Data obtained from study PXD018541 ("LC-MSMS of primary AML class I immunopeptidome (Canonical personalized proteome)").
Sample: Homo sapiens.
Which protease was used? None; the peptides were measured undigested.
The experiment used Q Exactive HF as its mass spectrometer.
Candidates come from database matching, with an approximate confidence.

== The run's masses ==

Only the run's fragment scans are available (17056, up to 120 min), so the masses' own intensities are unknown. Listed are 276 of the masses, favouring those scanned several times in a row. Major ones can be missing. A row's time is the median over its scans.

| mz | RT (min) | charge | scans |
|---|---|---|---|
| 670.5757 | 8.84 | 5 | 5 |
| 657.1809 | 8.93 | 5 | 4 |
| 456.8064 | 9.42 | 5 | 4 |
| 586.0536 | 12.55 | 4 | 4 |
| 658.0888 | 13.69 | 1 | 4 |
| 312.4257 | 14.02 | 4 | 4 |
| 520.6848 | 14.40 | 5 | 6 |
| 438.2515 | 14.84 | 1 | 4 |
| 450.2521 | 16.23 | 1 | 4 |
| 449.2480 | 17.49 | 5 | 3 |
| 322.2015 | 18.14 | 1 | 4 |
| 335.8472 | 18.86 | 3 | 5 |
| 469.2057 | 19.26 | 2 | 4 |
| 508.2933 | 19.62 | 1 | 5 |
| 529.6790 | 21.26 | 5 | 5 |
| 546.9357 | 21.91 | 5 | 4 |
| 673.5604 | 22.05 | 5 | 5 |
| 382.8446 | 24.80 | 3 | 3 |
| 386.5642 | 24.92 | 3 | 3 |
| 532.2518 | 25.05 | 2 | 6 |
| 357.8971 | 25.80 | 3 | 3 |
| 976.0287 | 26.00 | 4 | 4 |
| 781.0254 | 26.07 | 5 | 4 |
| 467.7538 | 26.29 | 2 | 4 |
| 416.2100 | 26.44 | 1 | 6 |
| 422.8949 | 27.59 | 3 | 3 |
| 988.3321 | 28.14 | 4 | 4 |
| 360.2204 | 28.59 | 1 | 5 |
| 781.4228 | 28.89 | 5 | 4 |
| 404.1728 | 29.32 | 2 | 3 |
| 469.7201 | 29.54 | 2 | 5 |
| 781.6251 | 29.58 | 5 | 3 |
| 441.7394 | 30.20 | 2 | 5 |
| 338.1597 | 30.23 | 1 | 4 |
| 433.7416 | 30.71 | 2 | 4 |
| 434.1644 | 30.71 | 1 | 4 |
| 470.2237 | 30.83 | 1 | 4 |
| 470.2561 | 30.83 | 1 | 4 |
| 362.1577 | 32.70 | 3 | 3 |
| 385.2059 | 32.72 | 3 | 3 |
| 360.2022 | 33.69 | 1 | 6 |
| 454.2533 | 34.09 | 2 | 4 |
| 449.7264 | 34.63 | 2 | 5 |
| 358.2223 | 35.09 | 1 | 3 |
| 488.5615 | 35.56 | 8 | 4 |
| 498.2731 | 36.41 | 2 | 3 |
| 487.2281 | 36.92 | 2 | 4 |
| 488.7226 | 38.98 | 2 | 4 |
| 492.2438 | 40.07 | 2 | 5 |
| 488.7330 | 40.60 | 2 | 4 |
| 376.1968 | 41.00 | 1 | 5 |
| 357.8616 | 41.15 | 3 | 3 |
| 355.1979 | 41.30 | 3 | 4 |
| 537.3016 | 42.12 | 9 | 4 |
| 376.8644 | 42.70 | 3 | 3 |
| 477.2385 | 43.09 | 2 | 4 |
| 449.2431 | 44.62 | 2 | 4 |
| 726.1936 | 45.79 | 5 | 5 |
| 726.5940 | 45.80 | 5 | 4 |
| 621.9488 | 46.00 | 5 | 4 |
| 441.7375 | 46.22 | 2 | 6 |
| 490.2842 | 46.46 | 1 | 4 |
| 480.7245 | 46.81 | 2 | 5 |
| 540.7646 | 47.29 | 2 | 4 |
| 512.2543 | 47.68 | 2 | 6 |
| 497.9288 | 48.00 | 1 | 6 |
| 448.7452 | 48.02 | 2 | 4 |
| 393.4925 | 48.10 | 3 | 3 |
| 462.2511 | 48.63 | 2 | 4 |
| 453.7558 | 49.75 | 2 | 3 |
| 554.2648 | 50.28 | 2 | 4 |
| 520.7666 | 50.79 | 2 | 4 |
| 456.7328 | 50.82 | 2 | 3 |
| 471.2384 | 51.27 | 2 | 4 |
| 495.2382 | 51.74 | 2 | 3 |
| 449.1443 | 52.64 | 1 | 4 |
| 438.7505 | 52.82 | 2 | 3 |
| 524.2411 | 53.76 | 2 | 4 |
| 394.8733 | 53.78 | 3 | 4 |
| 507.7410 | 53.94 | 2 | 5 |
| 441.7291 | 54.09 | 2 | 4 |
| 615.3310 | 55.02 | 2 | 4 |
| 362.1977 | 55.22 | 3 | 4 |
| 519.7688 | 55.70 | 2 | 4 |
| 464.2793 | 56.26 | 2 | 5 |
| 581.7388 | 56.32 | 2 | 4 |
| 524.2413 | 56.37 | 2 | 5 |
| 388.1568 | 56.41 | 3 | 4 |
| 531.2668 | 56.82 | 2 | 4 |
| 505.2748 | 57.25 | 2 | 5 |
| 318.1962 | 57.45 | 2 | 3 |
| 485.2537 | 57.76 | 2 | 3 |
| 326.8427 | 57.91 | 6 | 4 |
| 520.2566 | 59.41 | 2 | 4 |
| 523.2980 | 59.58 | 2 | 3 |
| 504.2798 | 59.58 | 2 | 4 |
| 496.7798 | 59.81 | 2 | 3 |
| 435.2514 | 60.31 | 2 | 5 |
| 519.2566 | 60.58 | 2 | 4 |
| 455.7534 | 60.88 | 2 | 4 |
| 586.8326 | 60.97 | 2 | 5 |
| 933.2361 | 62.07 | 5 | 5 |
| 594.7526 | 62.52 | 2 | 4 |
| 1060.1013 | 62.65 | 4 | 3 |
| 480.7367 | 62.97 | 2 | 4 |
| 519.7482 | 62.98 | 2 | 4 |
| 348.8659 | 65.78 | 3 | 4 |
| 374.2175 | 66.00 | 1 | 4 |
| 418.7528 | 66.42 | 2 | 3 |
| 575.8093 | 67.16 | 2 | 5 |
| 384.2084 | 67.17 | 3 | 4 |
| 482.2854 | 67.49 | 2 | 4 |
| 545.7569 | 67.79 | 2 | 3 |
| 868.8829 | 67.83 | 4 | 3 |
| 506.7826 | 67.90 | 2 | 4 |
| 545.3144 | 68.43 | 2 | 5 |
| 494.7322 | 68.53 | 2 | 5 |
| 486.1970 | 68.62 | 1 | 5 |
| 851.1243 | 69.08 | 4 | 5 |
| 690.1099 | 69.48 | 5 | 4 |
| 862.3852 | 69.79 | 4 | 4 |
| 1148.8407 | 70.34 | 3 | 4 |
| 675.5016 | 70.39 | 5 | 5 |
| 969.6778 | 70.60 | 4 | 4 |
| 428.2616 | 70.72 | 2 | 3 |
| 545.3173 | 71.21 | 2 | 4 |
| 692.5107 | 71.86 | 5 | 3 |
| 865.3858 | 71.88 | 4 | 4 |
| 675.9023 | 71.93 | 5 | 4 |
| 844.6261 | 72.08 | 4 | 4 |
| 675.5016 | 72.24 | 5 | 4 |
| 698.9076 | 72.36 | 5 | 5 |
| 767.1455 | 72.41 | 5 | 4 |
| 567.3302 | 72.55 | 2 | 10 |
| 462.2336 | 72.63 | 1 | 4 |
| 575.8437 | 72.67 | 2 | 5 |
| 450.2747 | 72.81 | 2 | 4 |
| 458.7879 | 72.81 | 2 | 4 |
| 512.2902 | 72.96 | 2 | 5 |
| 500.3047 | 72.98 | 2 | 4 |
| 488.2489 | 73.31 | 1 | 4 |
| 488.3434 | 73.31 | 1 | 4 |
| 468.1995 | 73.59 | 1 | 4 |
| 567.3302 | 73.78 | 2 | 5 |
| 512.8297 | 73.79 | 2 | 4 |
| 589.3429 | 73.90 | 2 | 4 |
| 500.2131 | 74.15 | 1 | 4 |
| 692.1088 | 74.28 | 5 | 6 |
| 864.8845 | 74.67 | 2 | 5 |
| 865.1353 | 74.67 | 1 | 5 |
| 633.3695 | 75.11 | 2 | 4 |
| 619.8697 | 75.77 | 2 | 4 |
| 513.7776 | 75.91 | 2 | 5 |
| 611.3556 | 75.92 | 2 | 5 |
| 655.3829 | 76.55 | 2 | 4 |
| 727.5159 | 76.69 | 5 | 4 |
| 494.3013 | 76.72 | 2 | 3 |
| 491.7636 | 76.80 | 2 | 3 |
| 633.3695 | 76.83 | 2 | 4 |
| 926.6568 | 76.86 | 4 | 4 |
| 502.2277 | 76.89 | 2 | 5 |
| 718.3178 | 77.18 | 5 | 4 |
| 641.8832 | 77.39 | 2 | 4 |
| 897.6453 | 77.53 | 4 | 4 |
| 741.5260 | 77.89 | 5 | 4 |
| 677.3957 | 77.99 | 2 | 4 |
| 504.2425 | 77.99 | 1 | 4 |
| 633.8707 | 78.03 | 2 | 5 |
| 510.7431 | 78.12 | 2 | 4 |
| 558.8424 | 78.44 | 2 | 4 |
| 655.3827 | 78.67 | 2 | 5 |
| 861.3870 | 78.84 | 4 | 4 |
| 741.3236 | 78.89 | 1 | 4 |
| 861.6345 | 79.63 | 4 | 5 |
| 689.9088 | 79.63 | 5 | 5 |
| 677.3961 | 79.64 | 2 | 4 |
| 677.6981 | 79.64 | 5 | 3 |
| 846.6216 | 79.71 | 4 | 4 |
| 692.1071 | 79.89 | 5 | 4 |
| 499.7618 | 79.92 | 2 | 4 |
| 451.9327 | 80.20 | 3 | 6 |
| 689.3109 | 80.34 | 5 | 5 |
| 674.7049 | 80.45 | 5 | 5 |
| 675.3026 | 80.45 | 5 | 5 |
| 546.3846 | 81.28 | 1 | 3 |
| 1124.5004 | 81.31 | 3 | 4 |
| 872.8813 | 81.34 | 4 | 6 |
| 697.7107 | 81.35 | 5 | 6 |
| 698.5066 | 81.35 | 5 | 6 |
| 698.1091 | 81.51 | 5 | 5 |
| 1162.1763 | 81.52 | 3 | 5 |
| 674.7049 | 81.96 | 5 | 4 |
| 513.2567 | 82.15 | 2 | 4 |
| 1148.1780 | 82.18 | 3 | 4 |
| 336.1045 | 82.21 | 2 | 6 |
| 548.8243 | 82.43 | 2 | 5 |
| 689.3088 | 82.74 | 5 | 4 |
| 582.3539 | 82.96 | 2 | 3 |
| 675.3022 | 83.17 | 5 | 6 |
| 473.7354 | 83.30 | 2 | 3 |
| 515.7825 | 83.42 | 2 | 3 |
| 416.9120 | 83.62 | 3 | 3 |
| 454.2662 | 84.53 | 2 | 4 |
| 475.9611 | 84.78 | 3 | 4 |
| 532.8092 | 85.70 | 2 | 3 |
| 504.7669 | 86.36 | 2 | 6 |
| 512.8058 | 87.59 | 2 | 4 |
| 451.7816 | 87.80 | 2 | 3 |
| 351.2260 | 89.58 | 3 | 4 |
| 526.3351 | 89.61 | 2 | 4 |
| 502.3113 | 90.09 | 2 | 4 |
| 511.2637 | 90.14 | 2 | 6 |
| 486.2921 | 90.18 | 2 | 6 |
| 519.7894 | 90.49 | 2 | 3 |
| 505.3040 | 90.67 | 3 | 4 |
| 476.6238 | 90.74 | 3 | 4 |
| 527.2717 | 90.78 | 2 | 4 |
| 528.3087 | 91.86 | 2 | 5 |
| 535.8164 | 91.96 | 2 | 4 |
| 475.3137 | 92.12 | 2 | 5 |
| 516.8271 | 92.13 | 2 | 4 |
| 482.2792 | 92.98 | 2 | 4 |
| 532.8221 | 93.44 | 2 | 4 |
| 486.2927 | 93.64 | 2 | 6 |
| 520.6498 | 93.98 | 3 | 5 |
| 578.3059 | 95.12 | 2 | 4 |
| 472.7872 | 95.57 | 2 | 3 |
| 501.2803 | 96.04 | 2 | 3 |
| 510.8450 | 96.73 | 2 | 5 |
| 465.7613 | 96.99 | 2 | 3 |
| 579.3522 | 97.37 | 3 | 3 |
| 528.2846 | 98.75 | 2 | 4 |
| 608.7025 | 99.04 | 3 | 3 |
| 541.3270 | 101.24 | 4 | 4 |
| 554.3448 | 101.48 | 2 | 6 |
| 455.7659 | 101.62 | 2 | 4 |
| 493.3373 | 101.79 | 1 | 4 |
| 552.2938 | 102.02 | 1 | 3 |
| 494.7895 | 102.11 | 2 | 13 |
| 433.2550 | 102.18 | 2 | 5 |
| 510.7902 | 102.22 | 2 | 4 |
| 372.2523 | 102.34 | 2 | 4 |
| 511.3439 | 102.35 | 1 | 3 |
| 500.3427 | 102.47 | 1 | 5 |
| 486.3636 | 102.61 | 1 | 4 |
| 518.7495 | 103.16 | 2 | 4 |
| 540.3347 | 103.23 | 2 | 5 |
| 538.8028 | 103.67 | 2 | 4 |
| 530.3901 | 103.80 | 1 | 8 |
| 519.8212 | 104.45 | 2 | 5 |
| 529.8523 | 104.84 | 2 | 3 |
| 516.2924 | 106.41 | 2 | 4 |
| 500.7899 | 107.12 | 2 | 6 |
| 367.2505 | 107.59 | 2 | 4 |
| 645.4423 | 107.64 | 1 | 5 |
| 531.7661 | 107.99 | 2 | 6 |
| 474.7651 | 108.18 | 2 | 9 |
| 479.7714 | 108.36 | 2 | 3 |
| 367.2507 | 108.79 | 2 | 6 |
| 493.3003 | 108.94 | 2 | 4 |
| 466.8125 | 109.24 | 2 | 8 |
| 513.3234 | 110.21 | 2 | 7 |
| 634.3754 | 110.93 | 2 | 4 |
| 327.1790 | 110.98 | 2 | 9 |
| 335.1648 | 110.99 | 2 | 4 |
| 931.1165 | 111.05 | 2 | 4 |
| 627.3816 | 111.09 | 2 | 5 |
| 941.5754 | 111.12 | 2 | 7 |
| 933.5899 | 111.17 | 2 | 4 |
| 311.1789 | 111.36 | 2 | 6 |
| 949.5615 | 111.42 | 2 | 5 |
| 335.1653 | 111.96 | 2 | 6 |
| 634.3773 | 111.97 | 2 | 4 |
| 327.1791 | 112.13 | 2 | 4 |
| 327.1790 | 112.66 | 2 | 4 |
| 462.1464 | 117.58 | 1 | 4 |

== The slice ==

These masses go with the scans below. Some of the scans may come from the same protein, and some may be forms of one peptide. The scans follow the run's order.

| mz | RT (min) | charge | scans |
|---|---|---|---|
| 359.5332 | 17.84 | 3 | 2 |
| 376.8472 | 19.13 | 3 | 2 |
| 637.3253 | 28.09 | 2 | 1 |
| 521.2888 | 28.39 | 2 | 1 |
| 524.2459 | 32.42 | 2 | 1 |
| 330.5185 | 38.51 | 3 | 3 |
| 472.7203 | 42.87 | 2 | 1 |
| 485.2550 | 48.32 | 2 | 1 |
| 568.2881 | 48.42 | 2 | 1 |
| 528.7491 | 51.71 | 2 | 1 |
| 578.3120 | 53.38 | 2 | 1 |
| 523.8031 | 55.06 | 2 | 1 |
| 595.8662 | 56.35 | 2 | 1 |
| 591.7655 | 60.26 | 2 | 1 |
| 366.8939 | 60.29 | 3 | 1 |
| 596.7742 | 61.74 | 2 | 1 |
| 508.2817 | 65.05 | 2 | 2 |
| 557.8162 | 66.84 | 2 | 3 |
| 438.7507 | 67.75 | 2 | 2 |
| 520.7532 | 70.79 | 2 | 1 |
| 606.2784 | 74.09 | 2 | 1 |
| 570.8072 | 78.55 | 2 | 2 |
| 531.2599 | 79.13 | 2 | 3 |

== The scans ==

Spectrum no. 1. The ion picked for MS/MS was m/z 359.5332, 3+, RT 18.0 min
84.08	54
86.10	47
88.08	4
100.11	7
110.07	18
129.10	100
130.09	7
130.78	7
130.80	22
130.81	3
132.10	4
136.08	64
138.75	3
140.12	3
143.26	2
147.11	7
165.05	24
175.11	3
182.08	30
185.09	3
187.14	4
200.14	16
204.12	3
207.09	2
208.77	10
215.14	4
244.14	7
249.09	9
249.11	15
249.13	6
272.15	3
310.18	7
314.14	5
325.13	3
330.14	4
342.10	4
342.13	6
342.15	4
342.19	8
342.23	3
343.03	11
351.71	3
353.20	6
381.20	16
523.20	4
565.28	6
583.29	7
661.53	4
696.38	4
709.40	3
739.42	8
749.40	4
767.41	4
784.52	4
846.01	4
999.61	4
Candidate: RSHTTIAKY
Reliability: 99%
Labelled peaks: [(136.08, "imm Y"), (84.08, "imm K-NH3"), (86.10, "imm L/I"), (182.08, "y1"), (110.07, "imm H"), (381.20, "b3"), (739.42, "a7"), (583.29, "b5"), (310.18, "y2"), (244.14, "b2"), (353.20, "a3"), (565.28, "b5-H2O"), (696.38, "b6"), (767.41, "b7"), (749.40, "b7-H2O")]

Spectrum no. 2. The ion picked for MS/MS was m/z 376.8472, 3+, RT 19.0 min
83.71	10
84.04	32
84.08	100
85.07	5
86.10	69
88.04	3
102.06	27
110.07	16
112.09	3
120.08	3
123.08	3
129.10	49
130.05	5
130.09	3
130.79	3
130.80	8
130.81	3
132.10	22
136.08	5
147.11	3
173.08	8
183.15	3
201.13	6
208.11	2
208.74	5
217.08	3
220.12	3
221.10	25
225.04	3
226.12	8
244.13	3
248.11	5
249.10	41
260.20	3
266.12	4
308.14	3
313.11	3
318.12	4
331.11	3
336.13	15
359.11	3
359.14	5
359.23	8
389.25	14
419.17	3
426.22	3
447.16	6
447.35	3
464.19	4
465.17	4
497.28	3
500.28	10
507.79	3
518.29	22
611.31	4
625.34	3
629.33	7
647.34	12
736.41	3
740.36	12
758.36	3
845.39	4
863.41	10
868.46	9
Candidate: QHSEEERTL
Reliability: 99%
Labelled peaks: [(86.10, "imm L/I"), (249.10, "b2-NH3"), (84.04, "imm E-H2O"), (102.06, "imm E"), (518.29, "y4"), (132.10, "y1"), (110.07, "imm H"), (336.13, "b3-NH3"), (389.25, "y3"), (647.34, "y5"), (863.41, "y7"), (500.28, "y4-H2O"), (629.33, "y5-H2O"), (248.11, "b2-H2O"), (465.17, "b4-NH3"), (845.39, "y7-H2O"), (464.19, "b4-H2O"), (266.12, "b2"), (758.36, "y6-H2O"), (112.09, "imm R-NH3")]

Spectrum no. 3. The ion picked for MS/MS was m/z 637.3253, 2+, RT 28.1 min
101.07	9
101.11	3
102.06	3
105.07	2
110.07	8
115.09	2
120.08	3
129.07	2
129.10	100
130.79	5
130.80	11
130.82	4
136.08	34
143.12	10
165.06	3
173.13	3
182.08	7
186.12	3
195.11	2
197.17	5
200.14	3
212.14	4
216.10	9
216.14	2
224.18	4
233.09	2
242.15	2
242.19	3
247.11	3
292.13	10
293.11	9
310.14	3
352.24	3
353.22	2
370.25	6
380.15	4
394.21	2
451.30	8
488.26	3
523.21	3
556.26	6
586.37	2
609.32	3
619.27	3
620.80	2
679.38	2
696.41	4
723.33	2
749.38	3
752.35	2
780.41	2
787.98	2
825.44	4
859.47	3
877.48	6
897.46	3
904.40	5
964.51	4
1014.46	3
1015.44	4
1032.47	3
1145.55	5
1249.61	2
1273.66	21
Candidate: KLQSKEYSQY
Reliability: 99%
Labelled peaks: [(136.08, "imm Y"), (292.13, "y2-H2O"), (293.11, "y2-NH3"), (101.07, "imm Q"), (182.08, "y1"), (877.48, "b7"), (370.25, "b3"), (904.40, "y7"), (1145.55, "y9"), (1015.44, "y8-NH3"), (964.51, "b8"), (380.15, "y3-NH3"), (696.41, "b6-H2O"), (224.18, "b2-H2O"), (1014.46, "y8-H2O"), (102.06, "imm E"), (1032.47, "y8"), (101.11, "a1"), (352.24, "b3-H2O"), (310.14, "y2"), (242.19, "b2"), (859.47, "b7-H2O"), (353.22, "b3-NH3")]

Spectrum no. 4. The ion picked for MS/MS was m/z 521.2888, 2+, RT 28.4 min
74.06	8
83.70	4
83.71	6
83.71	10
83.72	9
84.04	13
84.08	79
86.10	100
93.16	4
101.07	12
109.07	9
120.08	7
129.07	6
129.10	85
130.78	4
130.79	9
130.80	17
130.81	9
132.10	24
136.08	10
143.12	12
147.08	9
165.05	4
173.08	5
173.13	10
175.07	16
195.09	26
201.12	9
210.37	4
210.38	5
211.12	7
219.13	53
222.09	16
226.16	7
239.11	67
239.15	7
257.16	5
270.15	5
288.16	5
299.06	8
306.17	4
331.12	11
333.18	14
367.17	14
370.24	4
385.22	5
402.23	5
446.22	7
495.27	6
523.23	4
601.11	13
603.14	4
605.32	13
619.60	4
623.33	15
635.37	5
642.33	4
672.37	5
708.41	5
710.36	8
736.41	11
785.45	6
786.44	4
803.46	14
Candidate: THQKQISSL
Reliability: 99%
Labelled peaks: [(86.10, "imm L/I"), (84.08, "imm K-NH3"), (239.11, "b2"), (219.13, "y2"), (132.10, "y1"), (175.07, "SS internal"), (623.33, "b5"), (367.17, "b3"), (803.46, "y7"), (605.32, "b5-H2O"), (84.04, "imm Q-NH3"), (101.07, "imm Q"), (736.41, "b6"), (201.12, "y2-H2O"), (147.08, "SS-CO internal"), (74.06, "a1"), (211.12, "a2"), (785.45, "y7-H2O"), (495.27, "b4"), (257.16, "QK internal"), (402.23, "y7^2"), (288.16, "y3-H2O"), (708.41, "a6"), (385.22, "QKQ internal"), (786.44, "y7-NH3"), (306.17, "y3"), (370.24, "KQI internal")]

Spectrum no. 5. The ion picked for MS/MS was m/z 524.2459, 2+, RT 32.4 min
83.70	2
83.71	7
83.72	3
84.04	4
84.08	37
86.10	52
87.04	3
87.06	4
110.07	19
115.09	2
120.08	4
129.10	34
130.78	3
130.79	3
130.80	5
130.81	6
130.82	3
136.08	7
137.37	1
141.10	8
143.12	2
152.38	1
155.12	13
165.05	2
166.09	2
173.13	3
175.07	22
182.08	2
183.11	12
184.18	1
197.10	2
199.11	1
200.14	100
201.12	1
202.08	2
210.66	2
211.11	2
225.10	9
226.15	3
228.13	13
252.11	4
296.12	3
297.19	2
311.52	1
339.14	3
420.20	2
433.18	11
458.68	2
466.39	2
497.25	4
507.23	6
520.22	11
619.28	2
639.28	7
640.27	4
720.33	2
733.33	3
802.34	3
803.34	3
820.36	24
Candidate: NISNVSHNY
Reliability: 99%
Labelled peaks: [(200.14, "a2"), (86.10, "imm L/I"), (820.36, "y7"), (110.07, "imm H"), (228.13, "b2"), (183.11, "IS-H2O internal"), (433.18, "y3"), (520.22, "y4"), (225.10, "SH internal"), (136.08, "imm Y"), (87.06, "a1"), (252.11, "HN internal"), (173.13, "IS-CO internal"), (296.12, "y2"), (733.33, "y6"), (803.34, "y7-NH3"), (802.34, "y7-H2O"), (339.14, "SHN internal"), (211.11, "b2-NH3"), (619.28, "y5"), (202.08, "SN internal"), (197.10, "SH-CO internal"), (182.08, "y1"), (201.12, "IS internal")]

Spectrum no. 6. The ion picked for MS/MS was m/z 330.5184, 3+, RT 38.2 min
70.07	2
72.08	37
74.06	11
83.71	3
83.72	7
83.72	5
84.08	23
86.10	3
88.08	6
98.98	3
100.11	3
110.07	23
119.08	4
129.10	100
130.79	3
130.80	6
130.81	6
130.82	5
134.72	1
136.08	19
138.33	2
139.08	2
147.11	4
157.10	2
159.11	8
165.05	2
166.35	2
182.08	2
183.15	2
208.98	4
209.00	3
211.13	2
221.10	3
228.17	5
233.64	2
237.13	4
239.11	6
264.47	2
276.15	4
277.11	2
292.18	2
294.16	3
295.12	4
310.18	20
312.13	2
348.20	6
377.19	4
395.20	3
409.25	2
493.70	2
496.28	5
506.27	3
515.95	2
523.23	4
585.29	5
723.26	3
Candidate: GVHTVSVKY
Reliability: 99%
Labelled peaks: [(129.10, "a2"), (72.08, "imm V"), (84.08, "imm K-NH3"), (110.07, "imm H"), (310.18, "y2"), (136.08, "imm Y"), (74.06, "imm T"), (239.11, "HT internal"), (228.17, "VK internal"), (496.28, "y4"), (276.15, "b3-H2O"), (377.19, "b4-H2O"), (237.13, "VH internal"), (395.20, "b4"), (294.16, "b3"), (221.10, "HT-H2O internal"), (409.25, "y3"), (157.10, "b2"), (182.08, "y1")]

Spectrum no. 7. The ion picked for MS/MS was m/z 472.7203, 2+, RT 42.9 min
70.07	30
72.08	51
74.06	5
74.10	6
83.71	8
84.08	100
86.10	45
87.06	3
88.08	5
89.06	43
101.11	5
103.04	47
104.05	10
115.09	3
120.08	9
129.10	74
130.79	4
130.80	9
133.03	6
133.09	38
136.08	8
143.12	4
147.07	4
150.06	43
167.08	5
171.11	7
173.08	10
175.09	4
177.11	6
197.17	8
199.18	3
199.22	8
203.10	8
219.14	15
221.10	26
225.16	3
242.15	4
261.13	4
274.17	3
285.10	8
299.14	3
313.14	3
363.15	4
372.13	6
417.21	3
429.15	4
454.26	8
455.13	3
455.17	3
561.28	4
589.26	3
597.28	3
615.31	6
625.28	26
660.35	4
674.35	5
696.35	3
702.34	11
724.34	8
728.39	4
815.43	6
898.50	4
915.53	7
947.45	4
Candidate: M(ox)HSGPVVAM
Reliability: 99%
Labelled peaks: [(72.08, "imm V"), (150.06, "y1"), (70.07, "imm P"), (625.28, "b6"), (221.10, "y2"), (104.05, "imm M"), (724.34, "b7"), (285.10, "b2"), (372.13, "b3"), (429.15, "b4"), (561.28, "b6-CH4SO"), (660.35, "b7-CH4SO"), (597.28, "a6"), (313.14, "b6^2"), (696.35, "a7")]

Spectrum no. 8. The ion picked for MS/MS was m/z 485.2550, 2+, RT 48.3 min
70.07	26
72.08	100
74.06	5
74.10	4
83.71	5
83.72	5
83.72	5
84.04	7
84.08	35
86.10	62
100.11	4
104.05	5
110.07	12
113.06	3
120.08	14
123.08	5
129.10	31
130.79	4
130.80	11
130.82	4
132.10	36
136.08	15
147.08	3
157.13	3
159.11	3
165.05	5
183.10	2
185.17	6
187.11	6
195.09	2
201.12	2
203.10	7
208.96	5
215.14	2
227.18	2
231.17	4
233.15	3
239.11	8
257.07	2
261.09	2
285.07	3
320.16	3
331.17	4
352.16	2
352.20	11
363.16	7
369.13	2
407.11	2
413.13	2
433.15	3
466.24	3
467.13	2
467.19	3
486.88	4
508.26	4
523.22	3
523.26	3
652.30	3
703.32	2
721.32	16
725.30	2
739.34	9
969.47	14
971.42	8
Candidate: THINGESVL
Reliability: 99%
Labelled peaks: [(72.08, "imm V"), (86.10, "imm L/I"), (132.10, "y1"), (721.32, "b7-H2O"), (110.07, "imm H"), (352.20, "b3"), (739.34, "b7"), (239.11, "b2"), (84.04, "imm E-H2O"), (187.11, "SV internal"), (74.06, "a1"), (231.17, "y2"), (652.30, "b6"), (159.11, "SV-CO internal"), (466.24, "b4"), (523.26, "b5")]

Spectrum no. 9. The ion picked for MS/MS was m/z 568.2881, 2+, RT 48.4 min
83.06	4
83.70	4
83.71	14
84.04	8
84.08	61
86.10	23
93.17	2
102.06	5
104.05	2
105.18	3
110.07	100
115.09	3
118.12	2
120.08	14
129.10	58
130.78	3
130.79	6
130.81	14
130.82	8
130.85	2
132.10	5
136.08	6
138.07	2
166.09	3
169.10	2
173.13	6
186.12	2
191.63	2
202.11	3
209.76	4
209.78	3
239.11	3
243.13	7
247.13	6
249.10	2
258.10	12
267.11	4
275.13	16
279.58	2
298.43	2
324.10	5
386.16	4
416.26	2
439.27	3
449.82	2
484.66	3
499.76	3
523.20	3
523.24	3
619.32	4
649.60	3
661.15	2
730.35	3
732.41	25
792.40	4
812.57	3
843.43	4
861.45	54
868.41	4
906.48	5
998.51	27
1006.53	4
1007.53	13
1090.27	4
Candidate: HHELRAMEL
Reliability: 99%
Labelled peaks: [(110.07, "imm H"), (861.45, "y7"), (998.51, "y8"), (732.41, "y6"), (86.10, "imm L/I"), (275.13, "b2"), (84.04, "imm E-H2O"), (243.13, "y2-H2O"), (247.13, "a2"), (132.10, "y1"), (102.06, "imm E"), (386.16, "b3-H2O"), (843.43, "y7-H2O"), (267.11, "HE internal"), (619.32, "y5"), (239.11, "HE-CO internal"), (499.76, "y8^2"), (249.10, "HE-H2O internal"), (104.05, "imm M")]

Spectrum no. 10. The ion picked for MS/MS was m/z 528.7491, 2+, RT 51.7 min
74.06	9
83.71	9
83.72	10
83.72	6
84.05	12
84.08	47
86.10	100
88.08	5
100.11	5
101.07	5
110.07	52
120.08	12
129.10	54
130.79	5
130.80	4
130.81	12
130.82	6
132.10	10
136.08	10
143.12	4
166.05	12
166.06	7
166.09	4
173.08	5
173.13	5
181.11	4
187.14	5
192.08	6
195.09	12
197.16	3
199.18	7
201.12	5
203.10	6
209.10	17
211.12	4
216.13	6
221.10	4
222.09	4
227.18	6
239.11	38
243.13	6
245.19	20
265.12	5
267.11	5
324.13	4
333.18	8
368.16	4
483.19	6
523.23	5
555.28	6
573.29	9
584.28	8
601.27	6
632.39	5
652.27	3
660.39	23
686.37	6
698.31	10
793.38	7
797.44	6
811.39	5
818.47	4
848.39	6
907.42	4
Candidate: AHDLFHAVM(ox)
Reliability: 50%
Labelled peaks: [(86.10, "imm L/I"), (110.07, "imm H"), (209.10, "b2"), (166.05, "y1"), (120.08, "imm F"), (584.28, "b5"), (265.12, "y2"), (201.12, "y2-CH4SO"), (181.11, "a2"), (324.13, "b3")]

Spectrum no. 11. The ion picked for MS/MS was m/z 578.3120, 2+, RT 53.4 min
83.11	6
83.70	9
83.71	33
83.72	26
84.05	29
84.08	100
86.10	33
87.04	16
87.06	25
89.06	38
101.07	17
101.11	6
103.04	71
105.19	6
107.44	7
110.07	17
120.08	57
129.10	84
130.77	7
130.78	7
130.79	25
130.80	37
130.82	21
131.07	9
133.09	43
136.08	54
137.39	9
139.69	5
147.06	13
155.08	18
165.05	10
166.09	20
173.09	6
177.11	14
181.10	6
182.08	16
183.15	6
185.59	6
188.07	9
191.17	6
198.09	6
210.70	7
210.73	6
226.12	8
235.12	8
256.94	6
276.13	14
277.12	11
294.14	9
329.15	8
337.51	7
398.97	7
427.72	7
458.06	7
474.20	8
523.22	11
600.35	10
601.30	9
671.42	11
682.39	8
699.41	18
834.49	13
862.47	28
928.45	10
Candidate: KVDRTVYQF
Reliability: 99%
Labelled peaks: [(84.08, "imm K-NH3"), (120.08, "imm F"), (136.08, "imm Y"), (84.05, "imm Q-NH3"), (862.47, "b7"), (166.09, "y1"), (699.41, "b6"), (101.07, "imm Q"), (276.13, "y2-H2O"), (834.49, "a7"), (277.12, "y2-NH3"), (671.42, "a6"), (928.45, "y7"), (600.35, "b5"), (294.14, "y2"), (682.39, "b6-NH3"), (101.11, "a1")]

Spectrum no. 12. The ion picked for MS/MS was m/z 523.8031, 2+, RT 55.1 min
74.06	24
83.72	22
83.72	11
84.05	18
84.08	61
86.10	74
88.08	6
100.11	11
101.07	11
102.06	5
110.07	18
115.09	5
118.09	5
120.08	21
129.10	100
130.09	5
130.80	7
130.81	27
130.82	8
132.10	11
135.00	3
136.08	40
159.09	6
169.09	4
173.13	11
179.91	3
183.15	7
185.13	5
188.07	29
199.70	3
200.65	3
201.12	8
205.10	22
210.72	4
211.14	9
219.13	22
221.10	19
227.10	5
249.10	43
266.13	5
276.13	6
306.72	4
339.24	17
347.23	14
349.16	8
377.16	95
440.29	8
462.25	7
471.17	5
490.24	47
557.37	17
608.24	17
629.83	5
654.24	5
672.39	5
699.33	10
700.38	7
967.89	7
Candidate: (pyro)-QHQLPIKTV
Reliability: 99%
Labelled peaks: [(377.16, "b3"), (86.10, "imm L/I"), (84.08, "imm K-NH3"), (490.24, "b4"), (249.10, "b2"), (74.06, "imm T"), (219.13, "y2"), (221.10, "a2"), (84.05, "a1"), (110.07, "imm H"), (339.24, "PIK internal"), (557.37, "y5"), (347.23, "y3"), (101.07, "imm Q"), (211.14, "LP internal"), (349.16, "a3"), (201.12, "y2-H2O"), (440.29, "PIKT internal"), (462.25, "a4"), (183.15, "LP-CO internal"), (700.38, "b6"), (118.09, "y1"), (266.13, "HQ internal")]

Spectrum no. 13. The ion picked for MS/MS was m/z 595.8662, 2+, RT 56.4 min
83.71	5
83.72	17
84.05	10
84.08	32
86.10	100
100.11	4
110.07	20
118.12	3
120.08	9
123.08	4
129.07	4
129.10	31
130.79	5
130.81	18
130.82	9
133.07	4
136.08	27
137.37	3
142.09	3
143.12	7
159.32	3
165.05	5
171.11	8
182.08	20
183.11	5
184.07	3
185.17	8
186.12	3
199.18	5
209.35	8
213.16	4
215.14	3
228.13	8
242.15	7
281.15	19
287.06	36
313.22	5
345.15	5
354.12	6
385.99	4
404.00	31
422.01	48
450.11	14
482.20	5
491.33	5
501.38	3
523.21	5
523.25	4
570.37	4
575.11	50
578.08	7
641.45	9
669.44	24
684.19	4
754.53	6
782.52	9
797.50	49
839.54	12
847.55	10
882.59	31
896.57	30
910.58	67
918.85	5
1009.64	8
Candidate: RIKTAVIGAVY
Reliability: 99%
Labelled peaks: [(86.10, "imm L/I"), (910.58, "b9"), (84.08, "imm K-NH3"), (882.59, "a9"), (136.08, "imm Y"), (669.44, "b6"), (182.08, "y1"), (281.15, "y2"), (839.54, "b8"), (782.52, "b7"), (641.45, "a6"), (228.13, "GAV internal"), (1009.64, "b10"), (242.15, "IGA internal"), (754.53, "a7"), (570.37, "b5")]

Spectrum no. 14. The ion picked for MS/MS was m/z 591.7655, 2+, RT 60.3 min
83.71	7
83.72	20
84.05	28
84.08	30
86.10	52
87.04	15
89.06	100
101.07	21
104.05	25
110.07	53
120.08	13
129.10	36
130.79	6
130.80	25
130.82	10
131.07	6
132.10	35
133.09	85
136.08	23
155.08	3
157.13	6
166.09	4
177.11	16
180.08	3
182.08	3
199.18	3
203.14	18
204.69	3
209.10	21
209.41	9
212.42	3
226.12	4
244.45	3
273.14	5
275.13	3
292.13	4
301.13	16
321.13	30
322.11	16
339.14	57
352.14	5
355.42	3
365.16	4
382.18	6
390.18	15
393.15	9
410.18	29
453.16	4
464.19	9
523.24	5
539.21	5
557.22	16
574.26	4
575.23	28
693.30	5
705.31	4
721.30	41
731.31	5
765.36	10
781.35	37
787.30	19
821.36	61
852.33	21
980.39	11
Candidate: YHYQEMQAL
Reliability: 99%
Labelled peaks: [(110.07, "imm H"), (86.10, "imm L/I"), (721.30, "b5"), (132.10, "y1"), (84.05, "imm E-H2O"), (575.23, "b4-NH3"), (104.05, "imm M"), (136.08, "imm Y"), (101.07, "imm Q"), (852.33, "b6"), (203.14, "y2"), (301.13, "b2"), (980.39, "b7"), (464.19, "b3"), (693.30, "a5"), (352.14, "b5-H2O^2"), (273.14, "a2"), (574.26, "y5-NH3")]

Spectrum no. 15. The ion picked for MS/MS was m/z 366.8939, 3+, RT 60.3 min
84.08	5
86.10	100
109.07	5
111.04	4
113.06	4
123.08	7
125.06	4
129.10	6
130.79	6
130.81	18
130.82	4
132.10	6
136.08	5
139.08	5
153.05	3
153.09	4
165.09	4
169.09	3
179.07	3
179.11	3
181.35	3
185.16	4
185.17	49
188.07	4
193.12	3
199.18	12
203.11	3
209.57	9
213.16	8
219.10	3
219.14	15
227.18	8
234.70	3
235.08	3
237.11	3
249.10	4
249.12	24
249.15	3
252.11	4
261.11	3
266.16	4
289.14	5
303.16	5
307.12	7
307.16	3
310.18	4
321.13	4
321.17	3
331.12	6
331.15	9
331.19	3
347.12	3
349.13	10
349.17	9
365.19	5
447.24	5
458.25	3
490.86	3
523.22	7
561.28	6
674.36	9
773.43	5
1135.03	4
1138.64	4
Candidate: VLLVINHKY
Reliability: 99%
Labelled peaks: [(86.10, "imm L/I"), (185.17, "a2"), (674.36, "y5"), (213.16, "b2"), (561.28, "y4"), (447.24, "y3"), (84.08, "imm K-NH3"), (136.08, "imm Y"), (773.43, "y6"), (365.19, "INH internal"), (310.18, "y2")]

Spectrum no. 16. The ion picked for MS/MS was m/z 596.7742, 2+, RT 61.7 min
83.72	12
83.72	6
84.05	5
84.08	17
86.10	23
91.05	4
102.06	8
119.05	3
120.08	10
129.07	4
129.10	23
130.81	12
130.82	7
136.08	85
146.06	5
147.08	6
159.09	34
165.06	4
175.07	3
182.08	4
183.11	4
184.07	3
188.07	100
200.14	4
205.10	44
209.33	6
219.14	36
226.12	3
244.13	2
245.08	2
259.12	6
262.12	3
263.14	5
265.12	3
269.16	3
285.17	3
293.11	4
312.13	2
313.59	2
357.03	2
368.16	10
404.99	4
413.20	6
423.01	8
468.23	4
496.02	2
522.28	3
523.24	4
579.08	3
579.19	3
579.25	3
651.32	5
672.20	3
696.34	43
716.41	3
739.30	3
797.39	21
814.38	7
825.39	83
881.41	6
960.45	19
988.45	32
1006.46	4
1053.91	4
Candidate: SSHRLDEYW
Reliability: 99%
Labelled peaks: [(136.08, "imm Y"), (825.39, "b7"), (205.10, "y1"), (696.34, "b6"), (159.09, "imm W"), (988.45, "b8"), (86.10, "imm L/I"), (797.39, "a7"), (960.45, "a8"), (368.16, "y2"), (102.06, "imm E"), (147.08, "a2"), (881.41, "y6"), (413.20, "b7^2"), (84.05, "imm E-H2O"), (468.23, "b4"), (293.11, "EY internal"), (522.28, "HRLD internal"), (265.12, "EY-CO internal"), (175.07, "b2"), (245.08, "DE internal"), (312.13, "b3")]

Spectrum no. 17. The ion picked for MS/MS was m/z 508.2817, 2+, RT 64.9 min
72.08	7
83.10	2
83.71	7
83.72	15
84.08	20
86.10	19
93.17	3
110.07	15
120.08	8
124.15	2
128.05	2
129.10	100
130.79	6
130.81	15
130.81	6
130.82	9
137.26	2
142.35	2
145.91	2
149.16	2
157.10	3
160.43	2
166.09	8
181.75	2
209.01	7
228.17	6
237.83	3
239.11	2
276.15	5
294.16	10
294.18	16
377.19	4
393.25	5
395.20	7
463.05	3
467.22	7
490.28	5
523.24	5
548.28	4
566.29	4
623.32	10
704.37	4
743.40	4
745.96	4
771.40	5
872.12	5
Candidate: GVHTIDVKF
Reliability: 99%
Labelled peaks: [(129.10, "a2"), (84.08, "imm K-NH3"), (86.10, "imm L/I"), (294.18, "y2"), (110.07, "imm H"), (623.32, "b6"), (294.16, "b3"), (166.09, "y1"), (120.08, "imm F"), (72.08, "imm V"), (467.22, "HTID internal"), (395.20, "b4"), (228.17, "VK internal"), (393.25, "y3"), (490.28, "b5-H2O"), (276.15, "b3-H2O"), (704.37, "b7-H2O"), (377.19, "b4-H2O"), (157.10, "b2"), (239.11, "HT internal")]

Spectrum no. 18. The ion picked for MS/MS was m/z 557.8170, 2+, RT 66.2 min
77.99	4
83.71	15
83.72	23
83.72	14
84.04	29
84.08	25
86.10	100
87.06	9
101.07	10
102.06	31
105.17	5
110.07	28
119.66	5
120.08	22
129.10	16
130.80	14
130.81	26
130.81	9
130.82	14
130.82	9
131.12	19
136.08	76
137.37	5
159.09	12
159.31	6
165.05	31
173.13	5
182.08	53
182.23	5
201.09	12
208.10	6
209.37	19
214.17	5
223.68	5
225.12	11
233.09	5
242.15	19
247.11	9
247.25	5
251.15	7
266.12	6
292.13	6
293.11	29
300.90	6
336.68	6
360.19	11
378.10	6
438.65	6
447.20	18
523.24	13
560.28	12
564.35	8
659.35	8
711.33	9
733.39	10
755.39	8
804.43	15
Candidate: LQTLVLHQY
Reliability: 99%
Labelled peaks: [(86.10, "imm L/I"), (136.08, "imm Y"), (182.08, "y1"), (293.11, "y2-NH3"), (84.04, "imm Q-NH3"), (110.07, "imm H"), (242.15, "b2"), (447.20, "y3"), (560.28, "y4"), (225.12, "b2-NH3"), (101.07, "imm Q"), (659.35, "y5"), (292.13, "y2-H2O")]

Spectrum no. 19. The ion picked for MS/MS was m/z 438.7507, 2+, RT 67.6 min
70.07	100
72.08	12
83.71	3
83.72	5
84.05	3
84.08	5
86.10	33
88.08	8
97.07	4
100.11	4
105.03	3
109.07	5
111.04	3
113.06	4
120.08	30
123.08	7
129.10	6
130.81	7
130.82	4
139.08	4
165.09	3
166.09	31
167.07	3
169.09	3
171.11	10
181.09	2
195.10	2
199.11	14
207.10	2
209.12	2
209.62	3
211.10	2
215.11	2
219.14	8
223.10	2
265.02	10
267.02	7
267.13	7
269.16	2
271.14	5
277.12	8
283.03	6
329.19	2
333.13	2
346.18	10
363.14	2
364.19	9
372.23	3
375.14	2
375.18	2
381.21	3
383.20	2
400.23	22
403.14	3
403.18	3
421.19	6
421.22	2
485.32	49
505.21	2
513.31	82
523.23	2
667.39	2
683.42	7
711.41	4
Candidate: RTAALPTF
Reliability: 99%
Labelled peaks: [(70.07, "imm P"), (513.31, "b5"), (485.32, "a5"), (86.10, "imm L/I"), (166.09, "y1"), (120.08, "imm F"), (400.23, "b4"), (199.11, "PT internal"), (171.11, "PT-CO internal"), (346.18, "y3-H2O"), (364.19, "y3"), (683.42, "a7"), (267.13, "y2"), (711.41, "b7"), (372.23, "a4"), (383.20, "b4-NH3"), (329.19, "b3")]

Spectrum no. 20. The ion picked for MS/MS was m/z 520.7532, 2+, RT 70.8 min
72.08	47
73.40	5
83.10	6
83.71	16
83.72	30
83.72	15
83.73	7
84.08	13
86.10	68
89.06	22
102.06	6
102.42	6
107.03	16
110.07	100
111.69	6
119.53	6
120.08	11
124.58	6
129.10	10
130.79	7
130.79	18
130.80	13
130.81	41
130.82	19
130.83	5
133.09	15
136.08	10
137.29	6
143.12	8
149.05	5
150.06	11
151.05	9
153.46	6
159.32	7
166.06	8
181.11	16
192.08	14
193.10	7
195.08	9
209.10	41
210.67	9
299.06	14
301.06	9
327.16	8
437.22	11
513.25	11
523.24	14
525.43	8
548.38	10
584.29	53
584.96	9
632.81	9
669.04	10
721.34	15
Candidate: AHDLFHAVM
Reliability: 98%
Labelled peaks: [(110.07, "imm H"), (86.10, "imm L/I"), (584.29, "b5"), (72.08, "imm V"), (209.10, "b2"), (181.11, "a2"), (721.34, "b6"), (120.08, "imm F"), (437.22, "b4"), (150.06, "y1"), (513.25, "HDLF internal")]

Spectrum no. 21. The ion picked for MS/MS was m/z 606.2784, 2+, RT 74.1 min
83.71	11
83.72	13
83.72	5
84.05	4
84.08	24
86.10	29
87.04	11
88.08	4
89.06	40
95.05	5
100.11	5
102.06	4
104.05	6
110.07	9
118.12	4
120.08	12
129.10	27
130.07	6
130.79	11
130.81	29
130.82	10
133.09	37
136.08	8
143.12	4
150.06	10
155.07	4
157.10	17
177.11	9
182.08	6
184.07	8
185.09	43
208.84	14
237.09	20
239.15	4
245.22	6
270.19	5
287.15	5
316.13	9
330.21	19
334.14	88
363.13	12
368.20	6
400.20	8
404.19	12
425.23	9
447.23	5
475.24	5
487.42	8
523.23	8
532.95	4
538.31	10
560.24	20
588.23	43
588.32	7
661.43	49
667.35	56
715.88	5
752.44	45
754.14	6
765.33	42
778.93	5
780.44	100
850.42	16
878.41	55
Candidate: unidentified

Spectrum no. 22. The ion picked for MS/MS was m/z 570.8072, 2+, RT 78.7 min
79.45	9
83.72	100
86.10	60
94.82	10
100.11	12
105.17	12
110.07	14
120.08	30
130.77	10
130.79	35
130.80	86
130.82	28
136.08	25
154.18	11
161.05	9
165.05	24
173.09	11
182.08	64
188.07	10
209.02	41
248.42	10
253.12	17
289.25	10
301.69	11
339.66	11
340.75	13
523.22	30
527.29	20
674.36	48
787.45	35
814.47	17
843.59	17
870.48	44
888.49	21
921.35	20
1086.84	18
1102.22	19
Candidate: RLQEFLTAY
Reliability: 99%
Labelled peaks: [(182.08, "y1"), (86.10, "imm L/I"), (674.36, "b5"), (870.48, "b7-H2O"), (787.45, "b6"), (120.08, "imm F"), (136.08, "imm Y"), (888.49, "b7"), (527.29, "b4"), (253.12, "y2")]

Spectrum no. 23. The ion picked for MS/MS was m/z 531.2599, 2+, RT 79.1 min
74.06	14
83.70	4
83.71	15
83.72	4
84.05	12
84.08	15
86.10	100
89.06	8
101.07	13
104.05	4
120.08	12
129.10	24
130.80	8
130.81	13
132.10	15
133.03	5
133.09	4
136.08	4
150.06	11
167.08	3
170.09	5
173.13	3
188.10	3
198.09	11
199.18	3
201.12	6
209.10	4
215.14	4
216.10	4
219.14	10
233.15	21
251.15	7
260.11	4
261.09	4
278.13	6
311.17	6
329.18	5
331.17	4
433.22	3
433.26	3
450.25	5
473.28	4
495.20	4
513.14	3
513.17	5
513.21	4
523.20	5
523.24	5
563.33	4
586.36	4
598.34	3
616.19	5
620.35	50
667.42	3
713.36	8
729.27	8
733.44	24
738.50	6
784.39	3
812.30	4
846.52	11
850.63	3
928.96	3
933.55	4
Candidate: IHSLFDAQM
Reliability: 98%
Labelled peaks: [(86.10, "imm L/I"), (101.07, "imm Q"), (84.05, "imm Q-NH3"), (120.08, "imm F"), (150.06, "y1"), (713.36, "b6"), (251.15, "b2"), (104.05, "imm M"), (260.11, "y2-H2O"), (261.09, "y2-NH3"), (598.34, "b5"), (433.26, "b4-H2O")]

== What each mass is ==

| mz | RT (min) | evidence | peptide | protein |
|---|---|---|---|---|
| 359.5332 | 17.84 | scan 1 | RSHTTIAKY | KDM6A (or a close relative) |
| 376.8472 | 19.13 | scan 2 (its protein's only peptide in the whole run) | QHSEEERTL | NARF (rests on one peptide) |
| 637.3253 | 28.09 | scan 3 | KLQSKEYSQY | DHX15 |
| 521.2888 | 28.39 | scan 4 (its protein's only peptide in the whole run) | THQKQISSL | KIF5B (rests on one peptide) |
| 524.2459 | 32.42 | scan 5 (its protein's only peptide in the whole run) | NISNVSHNY | LNX2 (rests on one peptide) |
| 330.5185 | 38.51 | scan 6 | GVHTVSVKY | FLNB |
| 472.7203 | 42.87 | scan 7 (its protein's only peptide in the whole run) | M(ox)HSGPVVAM | NME1 (rests on one peptide) |
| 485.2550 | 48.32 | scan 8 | THINGESVL | MAST3 |
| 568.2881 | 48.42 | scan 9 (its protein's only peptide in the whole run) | HHELRAMEL | SMAD3 (rests on one peptide) |
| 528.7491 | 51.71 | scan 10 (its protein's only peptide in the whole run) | AHDLFHAVM(ox) (uncertain) | VPS52, if the peptide is right (rests on one peptide) |
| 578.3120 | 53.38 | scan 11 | KVDRTVYQF | ZMYM3 |
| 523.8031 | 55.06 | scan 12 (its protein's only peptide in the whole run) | (pyro)-QHQLPIKTV | FOXK2 (rests on one peptide) |
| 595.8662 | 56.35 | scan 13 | RIKTAVIGAVY | ABCC1 |
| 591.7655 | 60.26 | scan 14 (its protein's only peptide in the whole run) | YHYQEMQAL | EP400 (rests on one peptide) |
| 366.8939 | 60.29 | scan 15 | VLLVINHKY | TMEM30A |
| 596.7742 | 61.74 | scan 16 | SSHRLDEYW | WDR6 |
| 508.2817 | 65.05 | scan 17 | GVHTIDVKF | FLNB |
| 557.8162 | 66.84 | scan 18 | LQTLVLHQY | ABCC1 |
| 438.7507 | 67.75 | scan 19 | RTAALPTF | TMEM30A (or a close relative) |
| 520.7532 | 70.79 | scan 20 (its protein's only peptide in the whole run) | AHDLFHAVM | VPS52 (rests on one peptide) |
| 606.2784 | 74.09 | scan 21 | unassigned | - |
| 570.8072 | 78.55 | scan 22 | RLQEFLTAY | MAST3 |
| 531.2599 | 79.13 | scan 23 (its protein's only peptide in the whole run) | IHSLFDAQM | CUL9 (rests on one peptide) |

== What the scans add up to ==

- Scans 6 and 17: 2 peptides of Filamin-B (FLNB, O75369). These scans cover residues 2163-2171 and 2353-2361 of its 2602 residues.
- Scans 8 and 22: 2 peptides of Microtubule-associated serine/threonine-protein kinase 3 (MAST3, O60307). These scans cover residues 190-198 and 1004-1012 of its 1309 residues.
- Scans 13 and 18: 2 peptides of Multidrug resistance-associated protein 1 (ABCC1, P33527). These scans cover residues 376-384 and 394-404 of its 1531 residues.
- Scans 15 and 19: 2 peptides of Cell cycle control protein 50A (TMEM30A, Q9NV96). These scans cover residues 262-269 and 342-350 of its 361 residues. 1 of the peptides could also come from a close relative.